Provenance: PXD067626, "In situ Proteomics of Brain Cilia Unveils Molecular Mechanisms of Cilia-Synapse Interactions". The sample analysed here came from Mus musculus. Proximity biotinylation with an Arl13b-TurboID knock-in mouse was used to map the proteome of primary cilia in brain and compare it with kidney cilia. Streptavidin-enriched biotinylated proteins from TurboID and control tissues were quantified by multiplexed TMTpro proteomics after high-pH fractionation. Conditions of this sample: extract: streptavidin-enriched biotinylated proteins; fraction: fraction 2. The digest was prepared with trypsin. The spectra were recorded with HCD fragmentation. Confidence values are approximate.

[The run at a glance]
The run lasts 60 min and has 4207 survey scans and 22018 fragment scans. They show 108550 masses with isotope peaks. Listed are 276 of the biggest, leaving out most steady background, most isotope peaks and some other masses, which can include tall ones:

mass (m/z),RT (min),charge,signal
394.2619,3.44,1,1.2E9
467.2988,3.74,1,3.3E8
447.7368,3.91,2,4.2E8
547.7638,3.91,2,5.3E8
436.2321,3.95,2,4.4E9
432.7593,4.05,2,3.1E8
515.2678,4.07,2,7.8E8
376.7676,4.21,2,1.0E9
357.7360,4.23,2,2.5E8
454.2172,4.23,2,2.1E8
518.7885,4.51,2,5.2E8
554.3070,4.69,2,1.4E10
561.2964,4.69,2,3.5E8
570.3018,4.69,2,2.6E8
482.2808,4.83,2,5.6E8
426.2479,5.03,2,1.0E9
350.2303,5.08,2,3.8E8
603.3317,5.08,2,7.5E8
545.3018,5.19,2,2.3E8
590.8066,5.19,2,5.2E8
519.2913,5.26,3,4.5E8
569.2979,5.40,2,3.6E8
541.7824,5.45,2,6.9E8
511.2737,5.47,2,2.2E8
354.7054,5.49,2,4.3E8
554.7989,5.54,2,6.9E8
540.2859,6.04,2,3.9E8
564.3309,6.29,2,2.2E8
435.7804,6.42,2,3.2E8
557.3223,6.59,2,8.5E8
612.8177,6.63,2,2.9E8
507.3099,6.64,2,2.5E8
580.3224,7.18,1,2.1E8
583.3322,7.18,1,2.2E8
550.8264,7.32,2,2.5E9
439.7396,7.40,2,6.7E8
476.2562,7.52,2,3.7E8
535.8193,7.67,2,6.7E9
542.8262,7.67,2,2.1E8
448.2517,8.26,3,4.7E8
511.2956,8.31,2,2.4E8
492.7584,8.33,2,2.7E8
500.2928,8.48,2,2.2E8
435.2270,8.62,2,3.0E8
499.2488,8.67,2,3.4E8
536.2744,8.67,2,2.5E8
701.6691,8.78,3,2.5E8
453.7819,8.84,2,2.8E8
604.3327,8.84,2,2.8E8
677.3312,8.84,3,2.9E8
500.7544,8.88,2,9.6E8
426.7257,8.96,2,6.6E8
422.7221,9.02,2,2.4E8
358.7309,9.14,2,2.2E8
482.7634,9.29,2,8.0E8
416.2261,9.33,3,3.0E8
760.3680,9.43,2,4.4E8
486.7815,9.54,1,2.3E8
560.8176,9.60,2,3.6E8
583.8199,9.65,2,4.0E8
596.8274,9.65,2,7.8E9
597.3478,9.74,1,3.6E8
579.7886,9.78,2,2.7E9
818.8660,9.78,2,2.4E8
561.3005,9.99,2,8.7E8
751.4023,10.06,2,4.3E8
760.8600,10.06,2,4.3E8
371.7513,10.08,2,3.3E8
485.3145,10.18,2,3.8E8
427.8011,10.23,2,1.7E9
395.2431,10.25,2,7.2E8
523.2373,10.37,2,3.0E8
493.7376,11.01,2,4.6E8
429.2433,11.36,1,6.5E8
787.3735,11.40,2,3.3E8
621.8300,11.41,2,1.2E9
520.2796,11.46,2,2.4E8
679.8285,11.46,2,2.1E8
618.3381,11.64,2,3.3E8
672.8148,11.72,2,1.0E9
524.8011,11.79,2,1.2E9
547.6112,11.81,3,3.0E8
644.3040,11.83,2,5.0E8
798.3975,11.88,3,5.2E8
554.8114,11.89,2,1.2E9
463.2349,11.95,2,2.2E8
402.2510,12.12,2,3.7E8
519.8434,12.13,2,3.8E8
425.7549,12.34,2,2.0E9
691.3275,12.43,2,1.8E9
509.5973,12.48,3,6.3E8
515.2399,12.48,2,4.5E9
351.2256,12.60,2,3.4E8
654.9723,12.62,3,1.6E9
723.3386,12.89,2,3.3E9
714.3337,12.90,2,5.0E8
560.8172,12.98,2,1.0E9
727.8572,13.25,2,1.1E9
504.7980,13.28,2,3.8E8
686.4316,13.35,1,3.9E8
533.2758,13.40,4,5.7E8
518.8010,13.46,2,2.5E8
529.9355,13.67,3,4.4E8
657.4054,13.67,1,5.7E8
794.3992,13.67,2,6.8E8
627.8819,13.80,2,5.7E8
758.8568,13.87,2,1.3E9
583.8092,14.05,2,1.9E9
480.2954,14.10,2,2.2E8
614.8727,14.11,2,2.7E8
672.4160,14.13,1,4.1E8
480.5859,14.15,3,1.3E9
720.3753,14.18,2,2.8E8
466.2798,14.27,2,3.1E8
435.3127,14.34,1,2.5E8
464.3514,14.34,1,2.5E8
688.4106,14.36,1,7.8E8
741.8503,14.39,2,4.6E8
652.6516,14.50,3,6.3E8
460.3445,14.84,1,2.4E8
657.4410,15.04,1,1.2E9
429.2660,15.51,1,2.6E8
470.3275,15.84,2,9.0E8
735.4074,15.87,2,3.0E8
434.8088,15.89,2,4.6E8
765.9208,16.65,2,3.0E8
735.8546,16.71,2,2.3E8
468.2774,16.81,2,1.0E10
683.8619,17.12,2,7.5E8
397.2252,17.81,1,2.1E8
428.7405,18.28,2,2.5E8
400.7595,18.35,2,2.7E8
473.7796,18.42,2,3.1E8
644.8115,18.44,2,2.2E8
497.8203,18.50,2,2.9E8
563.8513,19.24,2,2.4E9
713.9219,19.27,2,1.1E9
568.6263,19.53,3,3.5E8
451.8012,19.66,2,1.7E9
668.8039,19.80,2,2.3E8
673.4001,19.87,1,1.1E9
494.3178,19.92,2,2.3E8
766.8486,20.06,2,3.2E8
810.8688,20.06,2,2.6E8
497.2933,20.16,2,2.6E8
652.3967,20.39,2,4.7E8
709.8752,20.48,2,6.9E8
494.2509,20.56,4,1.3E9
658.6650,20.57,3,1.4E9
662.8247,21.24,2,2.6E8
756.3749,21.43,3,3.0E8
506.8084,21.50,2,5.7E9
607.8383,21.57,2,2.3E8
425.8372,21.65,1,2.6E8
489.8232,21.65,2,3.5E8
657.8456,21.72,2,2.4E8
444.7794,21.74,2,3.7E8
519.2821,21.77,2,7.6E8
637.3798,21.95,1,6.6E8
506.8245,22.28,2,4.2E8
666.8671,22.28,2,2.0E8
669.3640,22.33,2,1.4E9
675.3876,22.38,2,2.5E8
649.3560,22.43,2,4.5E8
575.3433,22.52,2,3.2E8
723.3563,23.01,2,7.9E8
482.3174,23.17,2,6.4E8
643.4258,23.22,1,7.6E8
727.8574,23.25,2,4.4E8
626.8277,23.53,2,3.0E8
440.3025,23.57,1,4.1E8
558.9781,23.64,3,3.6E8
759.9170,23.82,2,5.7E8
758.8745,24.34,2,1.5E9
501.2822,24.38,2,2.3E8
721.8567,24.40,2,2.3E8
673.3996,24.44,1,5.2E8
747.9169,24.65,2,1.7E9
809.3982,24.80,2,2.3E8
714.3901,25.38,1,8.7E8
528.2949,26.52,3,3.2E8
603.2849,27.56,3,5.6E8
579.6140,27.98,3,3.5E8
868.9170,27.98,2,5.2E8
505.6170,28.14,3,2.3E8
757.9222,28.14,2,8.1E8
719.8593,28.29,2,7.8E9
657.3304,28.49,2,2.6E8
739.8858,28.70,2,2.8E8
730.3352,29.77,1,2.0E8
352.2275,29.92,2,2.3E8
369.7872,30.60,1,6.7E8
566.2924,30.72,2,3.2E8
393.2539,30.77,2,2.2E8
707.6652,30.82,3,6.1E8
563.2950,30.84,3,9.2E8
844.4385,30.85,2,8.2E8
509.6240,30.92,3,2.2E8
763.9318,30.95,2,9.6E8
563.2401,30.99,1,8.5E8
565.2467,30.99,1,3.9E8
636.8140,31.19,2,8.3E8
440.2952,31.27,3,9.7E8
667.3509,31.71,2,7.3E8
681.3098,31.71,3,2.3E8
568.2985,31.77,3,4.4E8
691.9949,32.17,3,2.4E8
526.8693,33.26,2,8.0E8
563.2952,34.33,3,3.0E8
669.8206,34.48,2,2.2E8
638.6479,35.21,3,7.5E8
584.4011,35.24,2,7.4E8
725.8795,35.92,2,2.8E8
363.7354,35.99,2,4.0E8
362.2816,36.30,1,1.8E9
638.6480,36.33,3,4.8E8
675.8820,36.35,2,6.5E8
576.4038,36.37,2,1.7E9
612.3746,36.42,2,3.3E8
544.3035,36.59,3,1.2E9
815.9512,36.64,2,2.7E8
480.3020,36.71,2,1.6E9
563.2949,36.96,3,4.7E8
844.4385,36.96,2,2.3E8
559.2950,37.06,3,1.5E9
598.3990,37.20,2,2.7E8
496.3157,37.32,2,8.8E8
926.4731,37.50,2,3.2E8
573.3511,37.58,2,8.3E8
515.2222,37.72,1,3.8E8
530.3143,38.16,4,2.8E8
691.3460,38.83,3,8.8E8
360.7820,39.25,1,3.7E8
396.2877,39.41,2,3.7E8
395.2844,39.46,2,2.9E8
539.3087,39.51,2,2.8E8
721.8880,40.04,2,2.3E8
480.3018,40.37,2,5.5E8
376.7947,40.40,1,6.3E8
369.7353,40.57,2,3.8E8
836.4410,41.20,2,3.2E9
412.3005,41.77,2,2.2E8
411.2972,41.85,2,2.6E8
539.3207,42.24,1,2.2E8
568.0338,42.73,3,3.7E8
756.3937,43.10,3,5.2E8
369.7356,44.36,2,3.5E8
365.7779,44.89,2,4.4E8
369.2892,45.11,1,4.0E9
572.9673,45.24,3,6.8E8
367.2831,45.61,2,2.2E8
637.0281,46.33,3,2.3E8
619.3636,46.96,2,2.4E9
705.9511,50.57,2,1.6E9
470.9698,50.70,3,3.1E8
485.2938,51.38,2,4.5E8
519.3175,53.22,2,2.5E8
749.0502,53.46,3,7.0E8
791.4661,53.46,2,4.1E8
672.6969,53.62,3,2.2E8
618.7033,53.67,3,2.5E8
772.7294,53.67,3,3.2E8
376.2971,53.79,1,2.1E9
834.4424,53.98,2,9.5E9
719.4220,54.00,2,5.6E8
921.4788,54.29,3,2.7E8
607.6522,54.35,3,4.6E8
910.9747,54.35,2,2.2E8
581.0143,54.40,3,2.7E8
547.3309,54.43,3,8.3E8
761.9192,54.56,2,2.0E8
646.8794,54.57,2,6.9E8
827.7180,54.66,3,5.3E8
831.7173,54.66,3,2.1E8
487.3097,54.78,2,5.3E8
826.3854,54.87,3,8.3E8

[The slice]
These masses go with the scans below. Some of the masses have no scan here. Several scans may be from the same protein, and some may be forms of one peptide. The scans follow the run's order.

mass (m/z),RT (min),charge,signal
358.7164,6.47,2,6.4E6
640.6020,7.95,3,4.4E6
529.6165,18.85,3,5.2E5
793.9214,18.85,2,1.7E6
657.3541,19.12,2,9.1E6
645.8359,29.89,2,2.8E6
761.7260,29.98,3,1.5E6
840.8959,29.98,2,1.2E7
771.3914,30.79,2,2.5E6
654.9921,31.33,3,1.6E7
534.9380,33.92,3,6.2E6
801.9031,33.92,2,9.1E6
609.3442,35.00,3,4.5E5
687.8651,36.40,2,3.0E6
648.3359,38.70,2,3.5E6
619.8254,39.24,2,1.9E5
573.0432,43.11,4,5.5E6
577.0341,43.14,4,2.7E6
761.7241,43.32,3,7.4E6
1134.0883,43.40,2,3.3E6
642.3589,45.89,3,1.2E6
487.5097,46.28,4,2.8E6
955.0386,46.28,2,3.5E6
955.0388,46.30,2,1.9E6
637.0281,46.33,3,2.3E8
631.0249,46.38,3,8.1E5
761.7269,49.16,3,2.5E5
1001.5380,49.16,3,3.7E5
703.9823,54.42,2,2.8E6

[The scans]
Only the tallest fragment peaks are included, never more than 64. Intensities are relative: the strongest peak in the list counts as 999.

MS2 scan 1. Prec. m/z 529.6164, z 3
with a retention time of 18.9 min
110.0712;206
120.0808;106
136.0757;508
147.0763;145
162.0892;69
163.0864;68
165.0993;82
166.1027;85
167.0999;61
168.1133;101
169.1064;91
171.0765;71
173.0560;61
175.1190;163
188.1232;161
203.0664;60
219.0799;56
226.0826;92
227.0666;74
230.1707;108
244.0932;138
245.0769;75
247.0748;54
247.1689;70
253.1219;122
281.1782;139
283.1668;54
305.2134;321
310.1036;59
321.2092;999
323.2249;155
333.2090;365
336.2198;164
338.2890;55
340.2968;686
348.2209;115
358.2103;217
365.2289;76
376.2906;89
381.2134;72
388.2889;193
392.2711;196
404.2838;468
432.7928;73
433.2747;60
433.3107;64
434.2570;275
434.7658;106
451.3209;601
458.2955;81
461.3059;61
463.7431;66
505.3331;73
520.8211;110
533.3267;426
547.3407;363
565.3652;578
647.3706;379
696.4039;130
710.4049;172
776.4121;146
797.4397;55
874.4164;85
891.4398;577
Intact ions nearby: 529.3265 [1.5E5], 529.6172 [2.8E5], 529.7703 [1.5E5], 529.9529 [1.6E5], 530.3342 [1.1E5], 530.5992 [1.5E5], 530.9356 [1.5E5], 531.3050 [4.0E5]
Hits: {"[+304.2071]-VENEDMNK[+304.2071]": "near certain"}
Peaks accounted for: 451.3209 -> y1, 565.3652 -> y2, 696.4039 -> y3, 404.2838 -> b1, 533.3267 -> b2, 647.3706 -> b3, 776.4121 -> b4, 891.4398 -> b5, 433.3107 -> y1-H2O, 874.4164 -> b5-NH3, 376.2906 -> a1, 505.3331 -> a2, 305.2134 -> whole tag

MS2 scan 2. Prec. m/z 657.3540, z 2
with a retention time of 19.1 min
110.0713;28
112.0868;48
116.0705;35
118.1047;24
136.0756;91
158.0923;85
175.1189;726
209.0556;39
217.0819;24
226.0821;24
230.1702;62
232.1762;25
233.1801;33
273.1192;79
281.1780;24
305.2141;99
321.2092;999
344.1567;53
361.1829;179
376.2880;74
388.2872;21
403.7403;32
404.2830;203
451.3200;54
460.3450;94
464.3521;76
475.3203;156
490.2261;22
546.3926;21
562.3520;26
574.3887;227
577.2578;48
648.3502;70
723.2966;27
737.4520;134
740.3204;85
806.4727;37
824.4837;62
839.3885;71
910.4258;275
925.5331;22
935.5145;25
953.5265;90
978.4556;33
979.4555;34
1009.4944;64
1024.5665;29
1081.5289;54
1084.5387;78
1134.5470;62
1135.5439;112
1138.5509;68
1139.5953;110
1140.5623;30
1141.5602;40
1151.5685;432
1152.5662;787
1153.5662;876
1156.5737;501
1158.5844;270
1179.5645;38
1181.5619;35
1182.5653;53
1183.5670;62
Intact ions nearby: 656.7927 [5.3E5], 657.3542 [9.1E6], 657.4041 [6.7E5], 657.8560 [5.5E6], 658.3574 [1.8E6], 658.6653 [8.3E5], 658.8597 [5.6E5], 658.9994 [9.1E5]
Hits: {"[+304.2071]-VAVYSEADR": "near certain"}
Peaks accounted for: 175.1189 -> y1, 361.1829 -> y3, 490.2261 -> y4, 577.2578 -> y5, 740.3204 -> y6, 839.3885 -> y7, 910.4258 -> y8, 404.2830 -> b1, 475.3203 -> b2, 574.3887 -> b3, 737.4520 -> b4, 824.4837 -> b5, 953.5265 -> b6, 1024.5665 -> b7, 1139.5953 -> b8, 158.0923 -> y1-NH3, 273.1192 -> y2-NH3, 344.1567 -> y3-NH3, 723.2966 -> y6-NH3, 806.4727 -> b5-H2O, 935.5145 -> b6-H2O, 376.2880 -> a1, 546.3926 -> a3, 925.5331 -> a6, 648.3502 -> p-H2O++, 112.0868 -> immonium R-NH3, 136.0756 -> immonium Y, 305.2141 -> whole tag

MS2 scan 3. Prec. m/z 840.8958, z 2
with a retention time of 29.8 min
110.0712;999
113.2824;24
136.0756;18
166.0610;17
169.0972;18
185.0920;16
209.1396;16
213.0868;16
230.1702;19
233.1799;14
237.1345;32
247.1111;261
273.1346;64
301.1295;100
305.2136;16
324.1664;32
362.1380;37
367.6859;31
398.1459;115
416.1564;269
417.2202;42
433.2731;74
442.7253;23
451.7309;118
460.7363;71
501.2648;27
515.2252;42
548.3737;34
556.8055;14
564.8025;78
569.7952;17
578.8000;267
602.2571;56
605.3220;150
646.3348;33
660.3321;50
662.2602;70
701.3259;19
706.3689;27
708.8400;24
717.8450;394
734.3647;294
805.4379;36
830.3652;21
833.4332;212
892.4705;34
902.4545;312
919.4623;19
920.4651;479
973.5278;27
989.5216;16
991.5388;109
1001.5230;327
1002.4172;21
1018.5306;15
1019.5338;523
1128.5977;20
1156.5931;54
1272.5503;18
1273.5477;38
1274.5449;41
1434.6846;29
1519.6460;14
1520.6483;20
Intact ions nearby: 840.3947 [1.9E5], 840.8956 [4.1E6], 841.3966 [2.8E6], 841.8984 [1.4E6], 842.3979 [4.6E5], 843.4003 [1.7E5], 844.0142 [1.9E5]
Hits: {"[+304.2071]-QGDEVSVHYDPM": "near certain"}
Peaks accounted for: 247.1111 -> y2, 362.1380 -> y3, 662.2602 -> y5, 433.2731 -> b1, 605.3220 -> b3, 734.3647 -> b4, 833.4332 -> b5, 920.4651 -> b6, 1019.5338 -> b7, 1156.5931 -> b8, 578.8000 -> b8++, 660.3321 -> b9++, 1434.6846 -> b10, 717.8450 -> b10++, 902.4545 -> b6-H2O, 1001.5230 -> b7-H2O, 569.7952 -> b8-H2O++, 708.8400 -> b10-H2O++, 706.3689 -> a4, 805.4379 -> a5, 892.4705 -> a6, 991.5388 -> a7, 1128.5977 -> a8, 185.0920 -> internal DP-CO, 209.1396 -> internal VH-CO, 213.0868 -> internal DP, 237.1345 -> internal VH, 273.1346 -> internal HY-CO, 301.1295 -> internal HY, 324.1664 -> internal SVH, 416.1564 -> internal HYD, 515.2252 -> internal VHYD, 110.0712 -> immonium H, 136.0756 -> immonium Y, 305.2136 -> whole tag

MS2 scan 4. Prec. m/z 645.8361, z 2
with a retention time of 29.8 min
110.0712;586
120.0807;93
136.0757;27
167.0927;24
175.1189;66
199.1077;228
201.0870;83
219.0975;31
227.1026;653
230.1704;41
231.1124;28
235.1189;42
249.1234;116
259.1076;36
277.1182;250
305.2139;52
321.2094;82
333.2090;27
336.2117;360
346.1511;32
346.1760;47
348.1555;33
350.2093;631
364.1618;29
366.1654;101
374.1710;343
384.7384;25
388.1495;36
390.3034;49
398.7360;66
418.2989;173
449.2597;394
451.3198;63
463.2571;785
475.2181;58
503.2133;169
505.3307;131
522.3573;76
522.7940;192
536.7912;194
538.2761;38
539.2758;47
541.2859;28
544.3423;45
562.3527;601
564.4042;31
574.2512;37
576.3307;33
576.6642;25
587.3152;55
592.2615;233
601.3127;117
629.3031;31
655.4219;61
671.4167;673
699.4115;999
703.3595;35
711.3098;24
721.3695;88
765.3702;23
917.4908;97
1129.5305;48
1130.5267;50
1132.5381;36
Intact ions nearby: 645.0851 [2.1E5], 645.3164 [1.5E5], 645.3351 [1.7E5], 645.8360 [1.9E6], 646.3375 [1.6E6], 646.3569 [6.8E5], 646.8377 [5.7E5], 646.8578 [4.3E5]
Hits: {"[+304.2071]-LSGHPEFEA": "near certain"}
Peaks accounted for: 219.0975 -> y2, 366.1654 -> y3, 592.2615 -> y5, 418.2989 -> b1, 505.3307 -> b2, 562.3527 -> b3, 699.4115 -> b4, 350.2093 -> b4++, 398.7360 -> b5++, 463.2571 -> b6++, 536.7912 -> b7++, 601.3127 -> b8++, 201.0870 -> y2-H2O, 348.1555 -> y3-H2O, 574.2512 -> y5-H2O, 711.3098 -> y6-H2O, 544.3423 -> b3-H2O, 390.3034 -> a1, 671.4167 -> a4, 199.1077 -> internal PE-CO, 227.1026 -> internal PE, 235.1189 -> internal HP, 249.1234 -> internal EF-CO, 259.1076 -> internal EF-H2O, 277.1182 -> internal EF, 346.1511 -> internal HPE-H2O, 364.1618 -> internal HPE, 374.1710 -> internal PEF, 503.2133 -> internal PEFE, 110.0712 -> immonium H, 120.0807 -> immonium F, 305.2139 -> whole tag

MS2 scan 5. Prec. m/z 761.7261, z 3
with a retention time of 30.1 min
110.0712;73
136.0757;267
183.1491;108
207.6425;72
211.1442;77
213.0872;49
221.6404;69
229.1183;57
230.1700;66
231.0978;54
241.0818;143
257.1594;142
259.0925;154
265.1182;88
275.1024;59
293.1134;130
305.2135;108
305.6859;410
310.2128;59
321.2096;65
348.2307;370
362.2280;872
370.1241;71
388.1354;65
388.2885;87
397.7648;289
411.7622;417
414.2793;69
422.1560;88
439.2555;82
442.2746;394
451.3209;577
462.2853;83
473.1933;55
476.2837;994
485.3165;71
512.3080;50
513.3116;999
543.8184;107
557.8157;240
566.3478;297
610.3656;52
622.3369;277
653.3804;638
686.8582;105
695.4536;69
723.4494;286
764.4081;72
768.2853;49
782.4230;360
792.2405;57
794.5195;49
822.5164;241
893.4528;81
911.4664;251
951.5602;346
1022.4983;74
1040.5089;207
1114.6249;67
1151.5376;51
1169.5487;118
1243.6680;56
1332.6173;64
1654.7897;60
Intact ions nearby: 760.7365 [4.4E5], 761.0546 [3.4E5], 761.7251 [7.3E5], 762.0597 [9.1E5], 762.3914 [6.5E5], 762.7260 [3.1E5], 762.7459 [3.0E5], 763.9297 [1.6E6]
Hits: not identified

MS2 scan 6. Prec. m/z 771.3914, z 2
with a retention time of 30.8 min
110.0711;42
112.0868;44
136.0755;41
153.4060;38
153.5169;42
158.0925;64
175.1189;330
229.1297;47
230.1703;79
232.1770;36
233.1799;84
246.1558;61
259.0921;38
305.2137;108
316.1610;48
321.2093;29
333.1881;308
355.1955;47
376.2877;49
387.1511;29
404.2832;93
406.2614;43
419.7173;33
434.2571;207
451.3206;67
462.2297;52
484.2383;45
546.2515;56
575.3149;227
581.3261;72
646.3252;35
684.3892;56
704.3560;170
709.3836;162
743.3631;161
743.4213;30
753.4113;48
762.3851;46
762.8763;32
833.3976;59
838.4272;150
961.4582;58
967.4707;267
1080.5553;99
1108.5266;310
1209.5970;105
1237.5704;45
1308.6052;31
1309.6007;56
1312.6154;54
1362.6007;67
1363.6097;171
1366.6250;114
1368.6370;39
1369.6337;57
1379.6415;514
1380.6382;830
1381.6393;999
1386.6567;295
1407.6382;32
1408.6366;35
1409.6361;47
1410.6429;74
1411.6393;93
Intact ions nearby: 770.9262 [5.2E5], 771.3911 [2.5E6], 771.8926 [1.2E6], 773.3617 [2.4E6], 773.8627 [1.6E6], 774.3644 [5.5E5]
Hits: {"[+304.2071]-EFQEQ[+0.9840]LESAR": "near certain"}
Peaks accounted for: 175.1189 -> y1, 246.1558 -> y2, 333.1881 -> y3, 462.2297 -> y4, 575.3149 -> y5, 704.3560 -> y6, 833.3976 -> y7, 961.4582 -> y8, 1108.5266 -> y9, 434.2571 -> b1, 581.3261 -> b2, 709.3836 -> b3, 838.4272 -> b4, 967.4707 -> b5, 1080.5553 -> b6, 1209.5970 -> b7, 158.0925 -> y1-NH3, 229.1297 -> y2-NH3, 316.1610 -> y3-NH3, 546.2515 -> y9-NH3++, 406.2614 -> a1, 762.3851 -> p-H2O++, 762.8763 -> p-NH3++, 387.1511 -> internal QEQ[+0.9840], 112.0868 -> immonium R-NH3, 305.2137 -> whole tag

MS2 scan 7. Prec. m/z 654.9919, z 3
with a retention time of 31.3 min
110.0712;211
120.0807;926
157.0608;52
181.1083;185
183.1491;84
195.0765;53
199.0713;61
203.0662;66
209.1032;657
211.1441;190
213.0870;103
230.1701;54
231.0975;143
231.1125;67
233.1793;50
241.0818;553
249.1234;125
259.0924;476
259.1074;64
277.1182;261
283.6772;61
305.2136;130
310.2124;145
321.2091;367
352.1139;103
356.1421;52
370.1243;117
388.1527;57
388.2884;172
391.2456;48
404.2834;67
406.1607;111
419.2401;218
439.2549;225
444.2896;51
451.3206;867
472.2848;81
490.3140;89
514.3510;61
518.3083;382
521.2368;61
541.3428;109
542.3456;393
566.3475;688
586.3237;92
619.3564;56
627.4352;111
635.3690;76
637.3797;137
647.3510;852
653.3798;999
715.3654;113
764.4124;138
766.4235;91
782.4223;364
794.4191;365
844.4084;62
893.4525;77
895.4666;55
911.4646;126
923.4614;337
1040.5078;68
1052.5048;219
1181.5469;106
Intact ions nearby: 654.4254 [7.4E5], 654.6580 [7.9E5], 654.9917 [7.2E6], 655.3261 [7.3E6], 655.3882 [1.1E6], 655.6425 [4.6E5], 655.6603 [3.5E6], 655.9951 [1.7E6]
Hits: {"HAPLVEFEEEESDK[+304.2071]": "near certain"}
Peaks accounted for: 451.3206 -> y1, 566.3475 -> y2, 283.6772 -> y2++, 653.3798 -> y3, 782.4223 -> y4, 911.4646 -> y5, 1040.5078 -> y6, 209.1032 -> b2, 419.2401 -> b4, 518.3083 -> b5, 647.3510 -> b6, 794.4191 -> b7, 923.4614 -> b8, 1052.5048 -> b9, 1181.5469 -> b10, 635.3690 -> y3-H2O, 764.4124 -> y4-H2O, 893.4525 -> y5-H2O, 181.1083 -> a2, 391.2456 -> a4, 490.3140 -> a5, 619.3564 -> a6, 766.4235 -> a7, 895.4666 -> a8, 183.1491 -> internal PL-CO, 203.0662 -> internal SD, 211.1441 -> internal PL, 231.0975 -> internal EE-CO, 241.0818 -> internal EE-H2O, 249.1234 -> internal EF-CO, 259.0924 -> internal EE, 259.1074 -> internal EF-H2O, 277.1182 -> internal EF, 310.2124 -> internal PLV, 388.1527 -> internal EFE-H2O, 406.1607 -> internal EFE, 439.2549 -> internal PLVE, 586.3237 -> internal PLVEF, 715.3654 -> internal PLVEFE, 110.0712 -> immonium H, 120.0807 -> immonium F, 305.2136 -> whole tag

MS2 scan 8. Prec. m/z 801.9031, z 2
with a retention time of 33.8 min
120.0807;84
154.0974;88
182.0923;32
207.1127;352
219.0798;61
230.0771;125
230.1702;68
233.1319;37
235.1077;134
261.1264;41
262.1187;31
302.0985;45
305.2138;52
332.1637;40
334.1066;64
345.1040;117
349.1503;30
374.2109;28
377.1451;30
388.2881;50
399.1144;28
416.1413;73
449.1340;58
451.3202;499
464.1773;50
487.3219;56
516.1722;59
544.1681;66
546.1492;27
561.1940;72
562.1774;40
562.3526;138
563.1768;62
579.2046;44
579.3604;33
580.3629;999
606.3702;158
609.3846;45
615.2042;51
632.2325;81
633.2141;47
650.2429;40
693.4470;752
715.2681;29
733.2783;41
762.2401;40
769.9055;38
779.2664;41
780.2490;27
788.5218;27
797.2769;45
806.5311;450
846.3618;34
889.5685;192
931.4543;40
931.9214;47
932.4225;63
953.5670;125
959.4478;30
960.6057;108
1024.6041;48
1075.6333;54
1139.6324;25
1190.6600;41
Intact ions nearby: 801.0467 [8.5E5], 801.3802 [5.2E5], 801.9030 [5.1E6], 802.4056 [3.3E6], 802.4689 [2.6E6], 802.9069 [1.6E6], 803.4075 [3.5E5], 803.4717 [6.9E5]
Hits: {"SFNDDAM[+15.9949]LIEK[+304.2071]": "near certain"}
Peaks accounted for: 451.3202 -> y1, 580.3629 -> y2, 693.4470 -> y3, 806.5311 -> y4, 953.5670 -> y5, 1024.6041 -> y6, 1139.6324 -> y7, 235.1077 -> b2, 349.1503 -> b3, 464.1773 -> b4, 579.2046 -> b5, 650.2429 -> b6, 797.2769 -> b7, 562.3526 -> y2-H2O, 788.5218 -> y4-H2O, 889.5685 -> y5-CH4SO, 960.6057 -> y6-CH4SO, 1075.6333 -> y7-CH4SO, 1190.6600 -> y8-CH4SO, 561.1940 -> b5-H2O, 562.1774 -> b5-NH3, 632.2325 -> b6-H2O, 633.2141 -> b6-NH3, 733.2783 -> b7-CH4SO, 779.2664 -> b7-H2O, 780.2490 -> b7-NH3, 846.3618 -> b8-CH4SO, 959.4478 -> b9-CH4SO, 207.1127 -> a2, 769.9055 -> p-CH4SO++, 219.0798 -> internal AM[+15.9949], 230.0771 -> internal ND, 233.1319 -> internal M[+15.9949]L-CO, 261.1264 -> internal M[+15.9949]L, 262.1187 -> internal FN, 302.0985 -> internal DDA, 332.1637 -> internal AM[+15.9949]L, 334.1066 -> internal DAM[+15.9949], 345.1040 -> internal NDD, 374.2109 -> internal M[+15.9949]LI, 377.1451 -> internal FND, 416.1413 -> internal NDDA, 449.1340 -> internal DDAM[+15.9949], 120.0807 -> immonium F, 305.2138 -> whole tag

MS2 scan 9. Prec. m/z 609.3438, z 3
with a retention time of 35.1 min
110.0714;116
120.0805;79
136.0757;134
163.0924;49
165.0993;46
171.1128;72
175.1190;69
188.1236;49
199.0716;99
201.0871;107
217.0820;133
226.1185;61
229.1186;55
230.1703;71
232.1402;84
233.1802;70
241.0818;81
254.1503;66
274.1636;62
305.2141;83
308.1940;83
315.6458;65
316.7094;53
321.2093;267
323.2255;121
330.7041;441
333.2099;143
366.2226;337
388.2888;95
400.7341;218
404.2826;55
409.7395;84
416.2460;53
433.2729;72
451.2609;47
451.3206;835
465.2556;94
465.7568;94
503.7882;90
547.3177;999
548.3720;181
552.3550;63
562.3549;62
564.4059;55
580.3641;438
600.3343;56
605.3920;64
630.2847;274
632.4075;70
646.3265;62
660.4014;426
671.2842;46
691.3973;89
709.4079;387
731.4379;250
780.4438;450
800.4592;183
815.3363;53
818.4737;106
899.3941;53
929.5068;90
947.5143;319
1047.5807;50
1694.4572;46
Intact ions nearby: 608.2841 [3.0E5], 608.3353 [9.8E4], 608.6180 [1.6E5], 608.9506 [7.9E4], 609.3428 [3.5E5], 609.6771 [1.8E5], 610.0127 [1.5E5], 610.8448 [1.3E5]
Hits: {"[+304.2071]-GANIASEVAEEK[+304.2071]": "near certain"}
Peaks accounted for: 451.3206 -> y1, 580.3641 -> y2, 709.4079 -> y3, 780.4438 -> y4, 465.2556 -> y10+++, 433.2729 -> b2, 547.3177 -> b3, 660.4014 -> b4, 731.4379 -> b5, 818.4737 -> b6, 947.5143 -> b7, 562.3549 -> y2-H2O, 691.3973 -> y3-H2O, 800.4592 -> b6-H2O, 929.5068 -> b7-H2O, 632.4075 -> a4, 171.1128 -> internal VA, 199.0716 -> internal SE-H2O, 201.0871 -> internal AE, 217.0820 -> internal SE, 229.1186 -> internal EV, 305.2141 -> whole tag

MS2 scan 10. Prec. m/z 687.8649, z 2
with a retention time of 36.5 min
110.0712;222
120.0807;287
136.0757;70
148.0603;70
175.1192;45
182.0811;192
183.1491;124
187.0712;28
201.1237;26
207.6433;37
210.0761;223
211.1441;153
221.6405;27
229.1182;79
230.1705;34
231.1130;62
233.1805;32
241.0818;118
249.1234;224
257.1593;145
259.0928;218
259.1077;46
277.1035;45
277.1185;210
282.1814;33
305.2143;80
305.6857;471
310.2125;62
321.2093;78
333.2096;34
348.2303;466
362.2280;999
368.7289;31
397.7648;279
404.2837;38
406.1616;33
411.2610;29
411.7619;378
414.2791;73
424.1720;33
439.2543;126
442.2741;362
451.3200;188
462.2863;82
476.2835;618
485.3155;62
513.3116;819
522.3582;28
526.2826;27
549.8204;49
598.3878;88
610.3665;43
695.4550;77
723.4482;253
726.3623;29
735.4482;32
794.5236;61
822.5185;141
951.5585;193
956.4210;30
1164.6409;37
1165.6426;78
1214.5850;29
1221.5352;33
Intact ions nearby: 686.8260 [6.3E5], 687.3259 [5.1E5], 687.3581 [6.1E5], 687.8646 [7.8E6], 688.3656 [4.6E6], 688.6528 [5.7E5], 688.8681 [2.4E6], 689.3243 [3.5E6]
Hits: {"[+304.2071]-HAPLVEFEE": "near certain"}
Peaks accounted for: 148.0603 -> y1, 277.1035 -> y2, 424.1720 -> y3, 442.2741 -> b1, 513.3116 -> b2, 610.3665 -> b3, 723.4482 -> b4, 362.2280 -> b4++, 822.5185 -> b5, 411.7619 -> b5++, 951.5585 -> b6, 476.2835 -> b6++, 549.8204 -> b7++, 259.0928 -> y2-H2O, 406.1616 -> y3-H2O, 414.2791 -> a1, 485.3155 -> a2, 695.4550 -> a4, 794.5236 -> a5, 183.1491 -> internal PL-CO, 201.1237 -> internal VE-CO, 211.1441 -> internal PL, 229.1182 -> internal VE, 249.1234 -> internal EF-CO, 259.1077 -> internal EF-H2O, 277.1185 -> internal EF, 282.1814 -> internal APL, 310.2125 -> internal PLV, 439.2543 -> internal PLVE, 110.0712 -> immonium H, 120.0807 -> immonium F, 305.2143 -> whole tag

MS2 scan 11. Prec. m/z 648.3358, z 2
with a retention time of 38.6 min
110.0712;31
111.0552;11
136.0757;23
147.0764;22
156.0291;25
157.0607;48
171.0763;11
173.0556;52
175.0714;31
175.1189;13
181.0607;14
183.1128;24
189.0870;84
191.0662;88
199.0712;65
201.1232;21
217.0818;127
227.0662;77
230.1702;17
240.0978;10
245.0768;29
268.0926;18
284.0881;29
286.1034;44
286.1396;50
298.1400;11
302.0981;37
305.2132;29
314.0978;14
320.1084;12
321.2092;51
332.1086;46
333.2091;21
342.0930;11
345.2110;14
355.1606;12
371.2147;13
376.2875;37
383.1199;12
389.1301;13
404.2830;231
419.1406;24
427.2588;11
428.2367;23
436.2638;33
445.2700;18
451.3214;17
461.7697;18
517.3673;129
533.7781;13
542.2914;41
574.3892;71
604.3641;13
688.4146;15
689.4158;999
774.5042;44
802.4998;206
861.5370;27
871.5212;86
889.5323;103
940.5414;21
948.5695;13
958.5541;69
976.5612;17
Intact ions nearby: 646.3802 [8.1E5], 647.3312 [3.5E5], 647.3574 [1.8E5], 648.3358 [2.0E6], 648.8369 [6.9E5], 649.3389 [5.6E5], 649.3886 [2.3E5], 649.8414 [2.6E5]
Hits: {"[+304.2071]-VLGDLSSEDG": "near certain"}
Peaks accounted for: 191.0662 -> y2, 320.1084 -> y3, 404.2830 -> b1, 517.3673 -> b2, 574.3892 -> b3, 689.4158 -> b4, 802.4998 -> b5, 889.5323 -> b6, 976.5612 -> b7, 173.0556 -> y2-H2O, 302.0981 -> y3-H2O, 389.1301 -> y4-H2O, 871.5212 -> b6-H2O, 958.5541 -> b7-H2O, 376.2875 -> a1, 774.5042 -> a5, 861.5370 -> a6, 948.5695 -> a7, 147.0764 -> internal SS-CO, 157.0607 -> internal SS-H2O, 175.0714 -> internal SS, 183.1128 -> internal LS-H2O, 189.0870 -> internal SE-CO, 199.0712 -> internal SE-H2O, 201.1232 -> internal LS, 217.0818 -> internal SE, 227.0662 -> internal ED-H2O, 245.0768 -> internal ED, 286.1396 -> internal LGD, 314.0978 -> internal SED-H2O, 332.1086 -> internal SED, 419.1406 -> internal SSED, 305.2132 -> whole tag

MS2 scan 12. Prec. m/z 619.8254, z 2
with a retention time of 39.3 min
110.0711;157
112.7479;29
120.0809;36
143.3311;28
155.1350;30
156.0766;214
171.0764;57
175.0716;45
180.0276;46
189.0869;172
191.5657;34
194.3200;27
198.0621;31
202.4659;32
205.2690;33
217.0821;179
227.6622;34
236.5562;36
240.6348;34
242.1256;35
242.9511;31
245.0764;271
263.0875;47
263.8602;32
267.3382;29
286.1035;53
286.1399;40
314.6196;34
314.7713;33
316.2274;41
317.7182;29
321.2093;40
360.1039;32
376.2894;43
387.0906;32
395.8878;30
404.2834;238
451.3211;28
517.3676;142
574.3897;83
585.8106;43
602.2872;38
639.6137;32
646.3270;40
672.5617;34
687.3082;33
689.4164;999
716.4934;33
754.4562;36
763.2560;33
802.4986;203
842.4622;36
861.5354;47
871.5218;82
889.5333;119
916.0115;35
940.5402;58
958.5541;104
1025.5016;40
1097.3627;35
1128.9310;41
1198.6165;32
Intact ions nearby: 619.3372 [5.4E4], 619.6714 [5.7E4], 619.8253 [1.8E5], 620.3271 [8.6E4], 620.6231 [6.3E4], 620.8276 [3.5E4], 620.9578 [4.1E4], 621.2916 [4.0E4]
Against scan 11, this peptide measures about 57.02 Da lighter. The peaks in common include that scan's b1, b2, b3, b4, b5 and b6. Shifted by that mass: scan 11's y3 to 263.0875 (y2 here).
Hits: {"[+304.2071]-VLGDLSSED": "near certain"}
Peaks accounted for: 263.0875 -> y2, 404.2834 -> b1, 517.3676 -> b2, 574.3897 -> b3, 689.4164 -> b4, 802.4986 -> b5, 889.5333 -> b6, 245.0764 -> y2-H2O, 871.5218 -> b6-H2O, 958.5541 -> b7-H2O, 376.2894 -> a1, 861.5354 -> a6, 175.0716 -> internal SS, 189.0869 -> internal SE-CO, 217.0821 -> internal SE, 286.1399 -> internal LGD

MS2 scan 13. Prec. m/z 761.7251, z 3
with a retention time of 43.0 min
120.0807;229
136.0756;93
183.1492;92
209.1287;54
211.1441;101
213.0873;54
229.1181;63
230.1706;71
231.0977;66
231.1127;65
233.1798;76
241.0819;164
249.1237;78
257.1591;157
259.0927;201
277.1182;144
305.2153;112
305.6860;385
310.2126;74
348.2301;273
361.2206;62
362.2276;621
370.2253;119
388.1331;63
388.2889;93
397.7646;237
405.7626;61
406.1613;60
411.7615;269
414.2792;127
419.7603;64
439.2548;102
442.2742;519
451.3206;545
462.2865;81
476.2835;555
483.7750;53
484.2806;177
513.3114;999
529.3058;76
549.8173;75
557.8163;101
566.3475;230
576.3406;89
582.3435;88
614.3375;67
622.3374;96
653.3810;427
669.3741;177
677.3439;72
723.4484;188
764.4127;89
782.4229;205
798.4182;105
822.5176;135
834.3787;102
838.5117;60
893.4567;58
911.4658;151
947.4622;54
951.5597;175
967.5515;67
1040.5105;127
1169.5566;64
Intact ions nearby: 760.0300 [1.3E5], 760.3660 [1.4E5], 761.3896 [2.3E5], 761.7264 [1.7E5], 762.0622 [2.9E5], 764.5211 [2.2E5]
Hits: no peptide assigned

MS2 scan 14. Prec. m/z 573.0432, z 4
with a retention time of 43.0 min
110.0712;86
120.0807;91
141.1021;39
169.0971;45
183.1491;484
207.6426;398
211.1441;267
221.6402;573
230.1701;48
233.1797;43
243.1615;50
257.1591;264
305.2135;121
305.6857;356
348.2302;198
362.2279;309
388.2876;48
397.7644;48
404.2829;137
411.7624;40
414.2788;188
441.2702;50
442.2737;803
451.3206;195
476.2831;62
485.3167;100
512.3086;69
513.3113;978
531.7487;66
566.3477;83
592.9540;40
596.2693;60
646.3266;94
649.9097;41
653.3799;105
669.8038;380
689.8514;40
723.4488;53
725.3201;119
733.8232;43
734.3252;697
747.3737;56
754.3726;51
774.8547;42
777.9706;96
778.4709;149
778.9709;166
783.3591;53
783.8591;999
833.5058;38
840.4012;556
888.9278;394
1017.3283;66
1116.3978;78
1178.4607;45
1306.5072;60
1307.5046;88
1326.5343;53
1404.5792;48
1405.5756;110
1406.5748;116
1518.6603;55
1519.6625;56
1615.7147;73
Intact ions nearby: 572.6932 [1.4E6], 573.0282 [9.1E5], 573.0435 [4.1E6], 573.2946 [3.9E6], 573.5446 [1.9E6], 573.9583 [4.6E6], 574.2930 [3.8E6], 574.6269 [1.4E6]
Against scan 7, this peptide measures about 326.19 Da heavier. Recurring here: that scan's y1, y2 and y3.
Hits: {"[+304.2071]-HAPLVEFEEEESDK[+304.2071] with a sodium ion in place of a proton (+21.982 Da) (unlocalised)": "very likely"}
Peaks accounted for: 451.3206 -> y1, 566.3477 -> y2, 653.3799 -> y3, 531.7487 -> y6++, 596.2693 -> y7++, 669.8038 -> y8++, 734.3252 -> y9++, 783.8591 -> y10++, 840.4012 -> y11++, 888.9278 -> y12++, 442.2737 -> b1, 221.6402 -> b1++, 513.3113 -> b2, 257.1591 -> b2++, 305.6857 -> b3++, 723.4488 -> b4, 362.2279 -> b4++, 411.7624 -> b5++, 476.2831 -> b6++, 754.3726 -> b10++, 725.3201 -> y9-H2O++, 774.8547 -> y10-H2O++, 414.2788 -> a1, 485.3167 -> a2, 141.1021 -> internal AP-CO, 169.0971 -> internal AP, 183.1491 -> internal PL-CO, 211.1441 -> internal PL, 110.0712 -> immonium H, 120.0807 -> immonium F, 305.2135 -> whole tag

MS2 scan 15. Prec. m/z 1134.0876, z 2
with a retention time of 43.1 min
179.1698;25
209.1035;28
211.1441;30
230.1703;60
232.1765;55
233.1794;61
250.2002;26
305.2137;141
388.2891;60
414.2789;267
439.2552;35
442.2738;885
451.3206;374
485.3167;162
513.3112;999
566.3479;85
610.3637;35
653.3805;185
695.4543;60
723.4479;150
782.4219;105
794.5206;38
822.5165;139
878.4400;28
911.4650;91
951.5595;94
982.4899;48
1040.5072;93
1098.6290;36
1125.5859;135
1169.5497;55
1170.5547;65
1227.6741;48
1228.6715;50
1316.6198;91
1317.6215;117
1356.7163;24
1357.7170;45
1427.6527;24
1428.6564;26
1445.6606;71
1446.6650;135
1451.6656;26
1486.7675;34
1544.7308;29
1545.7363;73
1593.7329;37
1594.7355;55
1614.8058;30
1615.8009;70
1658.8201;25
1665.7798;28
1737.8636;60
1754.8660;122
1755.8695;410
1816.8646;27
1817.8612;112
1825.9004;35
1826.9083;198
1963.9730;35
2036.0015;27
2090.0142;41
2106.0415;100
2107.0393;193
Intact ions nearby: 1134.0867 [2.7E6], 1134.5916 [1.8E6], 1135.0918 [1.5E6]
Compared with scan 7, the neutral mass is about 304.21 Da heavier. Shared peaks include that scan's y1, y2, y3, y4, y5 and y6. Moved by the same mass: scan 7's b2 to 513.3112, b4 to 723.4479, b5 to 822.5165, b6 to 951.5595, b7 to 1098.6290.
Hits: {"[+304.2071]-HAPLVEFEEEESDK[+304.2071]": "near certain"}
Peaks accounted for: 451.3206 -> y1, 566.3479 -> y2, 653.3805 -> y3, 782.4219 -> y4, 911.4650 -> y5, 1040.5072 -> y6, 1169.5497 -> y7, 1316.6198 -> y8, 1445.6606 -> y9, 1544.7308 -> y10, 1754.8660 -> y12, 1825.9004 -> y13, 442.2738 -> b1, 513.3112 -> b2, 610.3637 -> b3, 723.4479 -> b4, 822.5165 -> b5, 951.5595 -> b6, 1098.6290 -> b7, 1227.6741 -> b8, 1356.7163 -> b9, 1614.8058 -> b11, 1816.8646 -> b13, 1427.6527 -> y9-H2O, 414.2789 -> a1, 485.3167 -> a2, 695.4543 -> a4, 794.5206 -> a5, 1125.5859 -> p-NH3++, 211.1441 -> internal PL, 439.2552 -> internal PLVE, 305.2137 -> whole tag, 1170.5547 -> y7 M+1, 1228.6715 -> b8 M+1, 1317.6215 -> y8 M+1, 1428.6564 -> y9-H2O M+1

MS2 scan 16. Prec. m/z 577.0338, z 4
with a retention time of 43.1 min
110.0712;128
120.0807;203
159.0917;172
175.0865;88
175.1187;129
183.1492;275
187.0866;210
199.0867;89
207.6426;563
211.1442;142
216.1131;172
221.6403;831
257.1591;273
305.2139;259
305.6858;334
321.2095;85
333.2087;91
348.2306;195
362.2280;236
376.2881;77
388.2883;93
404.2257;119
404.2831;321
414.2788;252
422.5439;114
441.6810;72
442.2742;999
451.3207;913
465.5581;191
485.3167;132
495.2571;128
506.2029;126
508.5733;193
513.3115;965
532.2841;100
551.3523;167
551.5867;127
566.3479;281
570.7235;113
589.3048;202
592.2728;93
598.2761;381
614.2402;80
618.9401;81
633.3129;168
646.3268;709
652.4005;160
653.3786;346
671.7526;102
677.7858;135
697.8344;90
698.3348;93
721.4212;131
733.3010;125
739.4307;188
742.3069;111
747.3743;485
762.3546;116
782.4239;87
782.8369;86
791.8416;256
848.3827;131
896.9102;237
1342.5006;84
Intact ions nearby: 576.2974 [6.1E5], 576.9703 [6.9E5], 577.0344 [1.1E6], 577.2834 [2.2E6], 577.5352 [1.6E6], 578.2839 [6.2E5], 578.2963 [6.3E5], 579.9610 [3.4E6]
Relative to scan 15, this peptide measures about 37.95 Da heavier. Recurring here: that scan's b1, b2, y1, y2, y3 and y4.
Hits: {"[+304.2071]-HAPLVEFEEEESDK[+304.2071] and a calcium ion in place of two protons (+37.947 Da), position not fixed by the fragments": "very likely"}
Peaks accounted for: 451.3207 -> y1, 566.3479 -> y2, 653.3786 -> y3, 782.4239 -> y4, 742.3069 -> y9++, 791.8416 -> y10++, 848.3827 -> y11++, 896.9102 -> y12++, 442.2742 -> b1, 221.6403 -> b1++, 513.3115 -> b2, 257.1591 -> b2++, 305.6858 -> b3++, 362.2280 -> b4++, 495.2571 -> b6++, 633.3129 -> b8++, 697.8344 -> b9++, 762.3546 -> b10++, 733.3010 -> y9-H2O++, 782.8369 -> y10-H2O++, 414.2788 -> a1, 485.3167 -> a2, 183.1492 -> internal PL-CO, 211.1442 -> internal PL, 110.0712 -> immonium H, 120.0807 -> immonium F, 305.2139 -> whole tag, 698.3348 -> b9++ M+1

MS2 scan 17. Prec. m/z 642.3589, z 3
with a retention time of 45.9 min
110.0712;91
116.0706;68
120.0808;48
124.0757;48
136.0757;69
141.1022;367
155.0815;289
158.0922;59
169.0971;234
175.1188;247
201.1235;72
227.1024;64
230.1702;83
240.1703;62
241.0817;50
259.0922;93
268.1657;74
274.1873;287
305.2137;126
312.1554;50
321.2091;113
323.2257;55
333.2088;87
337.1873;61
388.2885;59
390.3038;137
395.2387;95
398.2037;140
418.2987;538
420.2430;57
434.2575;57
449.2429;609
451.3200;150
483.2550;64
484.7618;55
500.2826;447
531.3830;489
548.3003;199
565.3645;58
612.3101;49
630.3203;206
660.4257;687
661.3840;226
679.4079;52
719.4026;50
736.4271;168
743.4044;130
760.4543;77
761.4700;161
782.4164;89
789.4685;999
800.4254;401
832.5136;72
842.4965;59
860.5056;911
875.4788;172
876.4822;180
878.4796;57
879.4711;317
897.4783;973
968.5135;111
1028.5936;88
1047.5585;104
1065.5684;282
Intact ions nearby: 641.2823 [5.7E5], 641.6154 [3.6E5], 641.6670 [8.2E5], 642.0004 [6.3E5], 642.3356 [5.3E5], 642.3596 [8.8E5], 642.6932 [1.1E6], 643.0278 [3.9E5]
Hits: unidentified

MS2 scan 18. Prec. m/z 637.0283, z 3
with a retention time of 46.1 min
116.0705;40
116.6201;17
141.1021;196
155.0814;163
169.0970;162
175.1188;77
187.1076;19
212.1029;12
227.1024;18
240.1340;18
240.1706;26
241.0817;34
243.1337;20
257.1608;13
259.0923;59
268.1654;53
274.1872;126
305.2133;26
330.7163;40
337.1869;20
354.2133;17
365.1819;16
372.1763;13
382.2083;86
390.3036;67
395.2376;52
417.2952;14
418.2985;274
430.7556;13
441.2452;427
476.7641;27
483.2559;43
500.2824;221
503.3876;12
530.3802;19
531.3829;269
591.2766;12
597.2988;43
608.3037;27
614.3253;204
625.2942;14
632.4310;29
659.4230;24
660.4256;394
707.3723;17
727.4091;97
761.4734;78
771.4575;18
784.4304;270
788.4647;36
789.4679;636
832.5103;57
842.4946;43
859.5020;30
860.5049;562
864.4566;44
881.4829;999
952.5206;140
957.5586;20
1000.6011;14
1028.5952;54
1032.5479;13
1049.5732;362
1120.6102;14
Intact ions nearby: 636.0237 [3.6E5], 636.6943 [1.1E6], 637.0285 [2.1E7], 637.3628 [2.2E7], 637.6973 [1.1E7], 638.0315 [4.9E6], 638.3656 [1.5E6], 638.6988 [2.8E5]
Hits: {"[+304.2071]-IIEEAPAPGINPEVR": "near certain"}
Peaks accounted for: 175.1188 -> y1, 274.1872 -> y2, 500.2824 -> y4, 614.3253 -> y5, 727.4091 -> y6, 784.4304 -> y7, 881.4829 -> y8, 441.2452 -> y8++, 952.5206 -> y9, 476.7641 -> y9++, 1049.5732 -> y10, 1120.6102 -> y11, 418.2985 -> b1, 531.3829 -> b2, 660.4256 -> b3, 789.4679 -> b4, 860.5049 -> b5, 957.5586 -> b6, 1028.5952 -> b7, 257.1608 -> y2-NH3, 483.2559 -> y4-NH3, 597.2988 -> y5-NH3, 864.4566 -> y8-NH3, 1032.5479 -> y10-NH3, 771.4575 -> b4-H2O, 842.4946 -> b5-H2O, 390.3036 -> a1, 503.3876 -> a2, 632.4310 -> a3, 761.4734 -> a4, 832.5103 -> a5, 1000.6011 -> a7, 141.1021 -> internal AP-CO, 155.0814 -> internal PG, 169.0970 -> internal AP, 212.1029 -> internal NP, 227.1024 -> internal PE, 240.1340 -> internal APA, 241.0817 -> internal EE-H2O, 243.1337 -> internal IE, 259.0923 -> internal EE, 268.1654 -> internal PGI, 337.1869 -> internal APAP, 372.1763 -> internal IEE, 382.2083 -> internal PGIN, 608.3037 -> internal PGINPE, 305.2133 -> whole tag

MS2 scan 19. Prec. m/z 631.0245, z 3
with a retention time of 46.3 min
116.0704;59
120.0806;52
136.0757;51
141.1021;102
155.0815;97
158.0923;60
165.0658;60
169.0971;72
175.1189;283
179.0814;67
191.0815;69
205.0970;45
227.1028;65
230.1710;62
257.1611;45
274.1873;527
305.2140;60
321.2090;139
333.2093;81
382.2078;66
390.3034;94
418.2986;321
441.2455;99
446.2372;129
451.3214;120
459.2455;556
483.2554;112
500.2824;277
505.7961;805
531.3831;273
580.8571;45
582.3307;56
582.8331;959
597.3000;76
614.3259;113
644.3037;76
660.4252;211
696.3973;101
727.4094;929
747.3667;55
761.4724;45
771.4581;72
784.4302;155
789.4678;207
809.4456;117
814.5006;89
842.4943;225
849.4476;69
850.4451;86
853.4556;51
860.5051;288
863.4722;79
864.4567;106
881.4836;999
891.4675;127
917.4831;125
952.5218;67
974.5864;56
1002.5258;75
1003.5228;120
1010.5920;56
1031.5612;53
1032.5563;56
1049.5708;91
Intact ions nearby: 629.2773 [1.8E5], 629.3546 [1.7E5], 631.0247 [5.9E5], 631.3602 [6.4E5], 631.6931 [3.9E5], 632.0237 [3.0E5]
Against scan 18, the neutral mass is about 18.01 Da lighter. Shared peaks include that scan's y4, y5, y6, y7, y8, y8++, y9 and y10. Moved by the same mass: scan 18's b4 to 771.4581, b5 to 842.4943, b7 to 1010.5920.
Hits: {"[+304.2071]-IIEE[-18.0106]APAPGINPEVR": "likely"}
Peaks accounted for: 175.1189 -> y1, 274.1873 -> y2, 500.2824 -> y4, 614.3259 -> y5, 727.4094 -> y6, 784.4302 -> y7, 881.4836 -> y8, 441.2455 -> y8++, 952.5218 -> y9, 1049.5708 -> y10, 418.2986 -> b1, 531.3831 -> b2, 660.4252 -> b3, 771.4581 -> b4, 842.4943 -> b5, 1010.5920 -> b7, 158.0923 -> y1-NH3, 257.1611 -> y2-NH3, 483.2554 -> y4-NH3, 597.3000 -> y5-NH3, 863.4722 -> y8-H2O, 864.4567 -> y8-NH3, 1031.5612 -> y10-H2O, 1032.5563 -> y10-NH3, 390.3034 -> a1, 814.5006 -> a5, 141.1021 -> internal AP-CO, 155.0815 -> internal PG, 169.0971 -> internal AP, 227.1028 -> internal PE, 382.2078 -> internal PGIN, 305.2140 -> whole tag

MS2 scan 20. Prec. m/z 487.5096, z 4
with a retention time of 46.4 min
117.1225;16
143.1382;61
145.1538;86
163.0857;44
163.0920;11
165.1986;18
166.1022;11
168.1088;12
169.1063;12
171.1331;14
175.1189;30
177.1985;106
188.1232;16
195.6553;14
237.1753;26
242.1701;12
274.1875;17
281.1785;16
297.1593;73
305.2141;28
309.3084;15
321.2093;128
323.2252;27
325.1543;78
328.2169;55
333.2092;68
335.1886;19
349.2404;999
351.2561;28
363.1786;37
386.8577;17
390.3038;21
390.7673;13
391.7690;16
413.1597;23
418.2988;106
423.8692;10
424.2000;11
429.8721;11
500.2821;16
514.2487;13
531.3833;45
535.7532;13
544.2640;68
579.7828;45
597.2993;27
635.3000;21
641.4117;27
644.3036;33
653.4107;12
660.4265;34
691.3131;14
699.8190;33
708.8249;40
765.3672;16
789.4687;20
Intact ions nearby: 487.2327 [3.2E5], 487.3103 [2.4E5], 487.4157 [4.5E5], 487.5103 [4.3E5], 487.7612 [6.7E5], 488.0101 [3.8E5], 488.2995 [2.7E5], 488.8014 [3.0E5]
Relative to scan 18, the neutral mass is about 37.95 Da heavier. The peaks in common include that scan's b1, b2, b3, b4, y1 and y2.
Hits: {"[+304.2071]-IIEEAPAPGINPEVR, carrying a calcium ion in place of two protons (+37.947 Da) at an undetermined site": "very likely"}
Peaks accounted for: 175.1189 -> y1, 274.1875 -> y2, 544.2640 -> y10++, 579.7828 -> y11++, 644.3036 -> y12++, 708.8249 -> y13++, 418.2988 -> b1, 531.3833 -> b2, 660.4265 -> b3, 789.4687 -> b4, 535.7532 -> y10-NH3++, 635.3000 -> y12-H2O++, 699.8190 -> y13-H2O++, 390.3038 -> a1, 305.2141 -> whole tag

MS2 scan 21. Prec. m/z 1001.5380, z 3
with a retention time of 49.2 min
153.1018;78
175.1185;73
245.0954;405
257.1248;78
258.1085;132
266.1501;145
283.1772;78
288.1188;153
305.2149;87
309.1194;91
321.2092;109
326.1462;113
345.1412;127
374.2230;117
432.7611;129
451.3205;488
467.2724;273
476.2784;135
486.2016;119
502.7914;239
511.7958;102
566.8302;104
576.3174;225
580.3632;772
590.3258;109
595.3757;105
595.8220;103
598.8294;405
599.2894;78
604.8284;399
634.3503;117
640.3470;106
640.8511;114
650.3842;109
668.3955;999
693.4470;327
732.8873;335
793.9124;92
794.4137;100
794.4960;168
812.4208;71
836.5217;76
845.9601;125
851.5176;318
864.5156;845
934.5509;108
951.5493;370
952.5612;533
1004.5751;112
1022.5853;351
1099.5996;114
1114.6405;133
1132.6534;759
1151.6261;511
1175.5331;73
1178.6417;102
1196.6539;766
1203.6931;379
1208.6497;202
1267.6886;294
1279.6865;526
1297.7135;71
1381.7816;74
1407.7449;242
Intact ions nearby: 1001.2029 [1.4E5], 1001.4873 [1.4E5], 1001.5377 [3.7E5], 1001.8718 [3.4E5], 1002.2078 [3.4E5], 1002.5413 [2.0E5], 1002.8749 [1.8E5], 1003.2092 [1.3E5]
Hits: {"[+304.2071]-YLSPVSAEGAQGGTIAPM[+15.9949]TGTIEK[+304.2071]": "near certain"}
Peaks accounted for: 451.3205 -> y1, 580.3632 -> y2, 693.4470 -> y3, 794.4960 -> y4, 851.5176 -> y5, 952.5612 -> y6, 1099.5996 -> y7, 1196.6539 -> y8, 598.8294 -> y8++, 1267.6886 -> y9, 634.3503 -> y9++, 668.3955 -> b3, 864.5156 -> b5, 951.5493 -> b6, 1022.5853 -> b7, 1151.6261 -> b8, 1208.6497 -> b9, 1279.6865 -> b10, 1407.7449 -> b11, 934.5509 -> y6-H2O, 1132.6534 -> y8-CH4SO, 1178.6417 -> y8-H2O, 566.8302 -> y8-CH4SO++, 1203.6931 -> y9-CH4SO, 650.3842 -> b3-H2O, 1004.5751 -> b7-H2O, 836.5217 -> a5, 245.0954 -> internal PM[+15.9949], 257.1248 -> internal GAQ, 258.1085 -> internal AEG, 288.1188 -> internal SAE, 345.1412 -> internal SAEG, 305.2149 -> whole tag

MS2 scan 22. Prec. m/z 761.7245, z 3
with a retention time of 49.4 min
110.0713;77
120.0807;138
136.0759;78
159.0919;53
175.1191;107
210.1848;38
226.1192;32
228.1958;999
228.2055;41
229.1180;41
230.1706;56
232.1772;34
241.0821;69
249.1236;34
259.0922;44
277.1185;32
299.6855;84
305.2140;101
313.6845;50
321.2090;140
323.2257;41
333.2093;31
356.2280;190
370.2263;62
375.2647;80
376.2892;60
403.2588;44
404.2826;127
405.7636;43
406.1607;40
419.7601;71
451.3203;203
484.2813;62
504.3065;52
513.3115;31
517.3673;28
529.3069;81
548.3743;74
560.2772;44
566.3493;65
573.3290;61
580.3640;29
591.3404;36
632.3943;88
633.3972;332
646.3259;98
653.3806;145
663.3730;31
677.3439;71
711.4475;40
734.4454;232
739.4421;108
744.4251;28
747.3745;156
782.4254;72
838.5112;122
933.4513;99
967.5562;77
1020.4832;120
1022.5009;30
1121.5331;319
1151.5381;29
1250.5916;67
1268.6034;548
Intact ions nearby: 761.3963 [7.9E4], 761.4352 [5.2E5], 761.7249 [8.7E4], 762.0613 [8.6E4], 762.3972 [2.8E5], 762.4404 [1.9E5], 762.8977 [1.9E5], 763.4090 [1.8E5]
Hits: {"[+304.2071]-HAP[+15.9949]LVEFEEEESDK[+304.2071]": "toss-up", "[+304.2071]-H[+15.9949]APLVEFEEEESDK[+304.2071]": "long shot"}
The peaks do not settle the modification site.
Fragments explained for the leading candidate: 451.3203 -> y1, 566.3493 -> y2, 653.3806 -> y3, 782.4254 -> y4, 513.3115 -> b2, 313.6845 -> b3++, 739.4421 -> b4, 370.2263 -> b4++, 838.5112 -> b5, 419.7601 -> b5++, 967.5562 -> b6, 484.2813 -> b6++, 1022.5009 -> y6-H2O, 1151.5381 -> y7-H2O, 711.4475 -> a4, 406.1607 -> internal EFE, 110.0713 -> immonium H, 120.0807 -> immonium F, 305.2140 -> whole tag

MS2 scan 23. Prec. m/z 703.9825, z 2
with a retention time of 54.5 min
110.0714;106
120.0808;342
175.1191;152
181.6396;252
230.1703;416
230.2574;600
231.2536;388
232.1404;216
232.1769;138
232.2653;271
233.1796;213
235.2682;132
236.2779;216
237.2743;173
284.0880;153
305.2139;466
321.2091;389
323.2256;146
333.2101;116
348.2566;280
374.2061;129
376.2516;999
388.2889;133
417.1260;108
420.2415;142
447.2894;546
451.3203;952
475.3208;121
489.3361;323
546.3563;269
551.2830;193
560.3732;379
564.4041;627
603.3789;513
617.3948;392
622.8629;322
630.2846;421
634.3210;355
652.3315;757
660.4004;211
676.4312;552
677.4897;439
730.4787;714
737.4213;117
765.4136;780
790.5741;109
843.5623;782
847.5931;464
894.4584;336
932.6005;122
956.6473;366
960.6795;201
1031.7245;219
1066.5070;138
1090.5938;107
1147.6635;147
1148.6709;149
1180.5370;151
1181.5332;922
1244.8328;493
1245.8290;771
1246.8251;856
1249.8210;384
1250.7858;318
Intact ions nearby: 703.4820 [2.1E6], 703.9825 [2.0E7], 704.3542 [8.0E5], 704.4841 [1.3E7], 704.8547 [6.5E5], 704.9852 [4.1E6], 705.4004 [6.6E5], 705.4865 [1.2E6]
Hits: {"[+304.2071]-AALGLILK[+304.2071]": "near certain"}
Peaks accounted for: 451.3203 -> y1, 564.4041 -> y2, 677.4897 -> y3, 790.5741 -> y4, 847.5931 -> y5, 960.6795 -> y6, 1031.7245 -> y7, 376.2516 -> b1, 447.2894 -> b2, 560.3732 -> b3, 617.3948 -> b4, 730.4787 -> b5, 843.5623 -> b6, 956.6473 -> b7, 348.2566 -> a1, 305.2139 -> whole tag

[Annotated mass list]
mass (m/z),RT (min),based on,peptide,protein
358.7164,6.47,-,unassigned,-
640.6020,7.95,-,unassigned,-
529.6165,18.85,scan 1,[+304.2071]-VENEDMNK[+304.2071],Septin2
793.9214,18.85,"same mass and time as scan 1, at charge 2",[+304.2071]-VENEDMNK[+304.2071],Septin2
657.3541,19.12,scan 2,[+304.2071]-VAVYSEADR,Mccc1
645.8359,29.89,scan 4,[+304.2071]-LSGHPEFEA,Mccc1
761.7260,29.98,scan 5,unassigned,-
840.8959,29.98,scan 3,[+304.2071]-QGDEVSVHYDPM,Mccc1
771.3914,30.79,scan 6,[+304.2071]-EFQEQ[+0.9840]LESAR,Mccc1
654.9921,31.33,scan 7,HAPLVEFEEEESDK[+304.2071],Mccc1
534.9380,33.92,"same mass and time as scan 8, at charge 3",SFNDDAM[+15.9949]LIEK[+304.2071],Mccc1
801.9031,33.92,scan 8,SFNDDAM[+15.9949]LIEK[+304.2071],Mccc1
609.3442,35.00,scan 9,[+304.2071]-GANIASEVAEEK[+304.2071],Gpd1
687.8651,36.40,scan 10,[+304.2071]-HAPLVEFEE,Mccc1
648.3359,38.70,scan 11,[+304.2071]-VLGDLSSEDG,Mccc1
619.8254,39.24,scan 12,[+304.2071]-VLGDLSSED,Mccc1
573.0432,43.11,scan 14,"[+304.2071]-HAPLVEFEEEESDK[+304.2071], carrying a sodium ion in place of a proton (+21.982 Da) at an undetermined site",Mccc1
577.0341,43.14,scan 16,[+304.2071]-HAPLVEFEEEESDK[+304.2071] with a calcium ion in place of two protons (+37.947 Da); the site is not settled,Mccc1
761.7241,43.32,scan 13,unassigned,-
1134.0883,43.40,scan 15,[+304.2071]-HAPLVEFEEEESDK[+304.2071],Mccc1
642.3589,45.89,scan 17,unassigned,-
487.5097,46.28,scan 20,[+304.2071]-IIEEAPAPGINPEVR with a calcium ion in place of two protons (+37.947 Da) (unlocalised),Mccc1
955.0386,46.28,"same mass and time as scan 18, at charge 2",[+304.2071]-IIEEAPAPGINPEVR,Mccc1
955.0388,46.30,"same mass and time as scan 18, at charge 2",[+304.2071]-IIEEAPAPGINPEVR,Mccc1
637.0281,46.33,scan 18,[+304.2071]-IIEEAPAPGINPEVR,Mccc1
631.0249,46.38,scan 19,[+304.2071]-IIEE[-18.0106]APAPGINPEVR (uncertain),"Mccc1, if the peptide is right"
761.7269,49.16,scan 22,[+304.2071]-HAP[+15.9949]LVEFEEEESDK[+304.2071] (only a guess),"Mccc1, if the peptide is right"
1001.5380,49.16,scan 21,[+304.2071]-YLSPVSAEGAQGGTIAPM[+15.9949]TGTIEK[+304.2071],Mccc1
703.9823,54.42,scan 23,[+304.2071]-AALGLILK[+304.2071],Mccc1

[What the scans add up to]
- Scans 2, 3, 4, 6, 7, 8, 10, 11, 12, 14, 15, 16, 18, 20, 21 and 23: 12 peptides of Methylcrotonoyl-CoA carboxylase subunit alpha, mitochondrial (Mccc1, Q99MR8). These scans cover residues 72-80, 219-228, 234-244, 281-295, 418-429, 469-477, 507-514, 581-590, 632-655 and 704-717 of its 717 residues. Scans 19 and 22 may belong here too.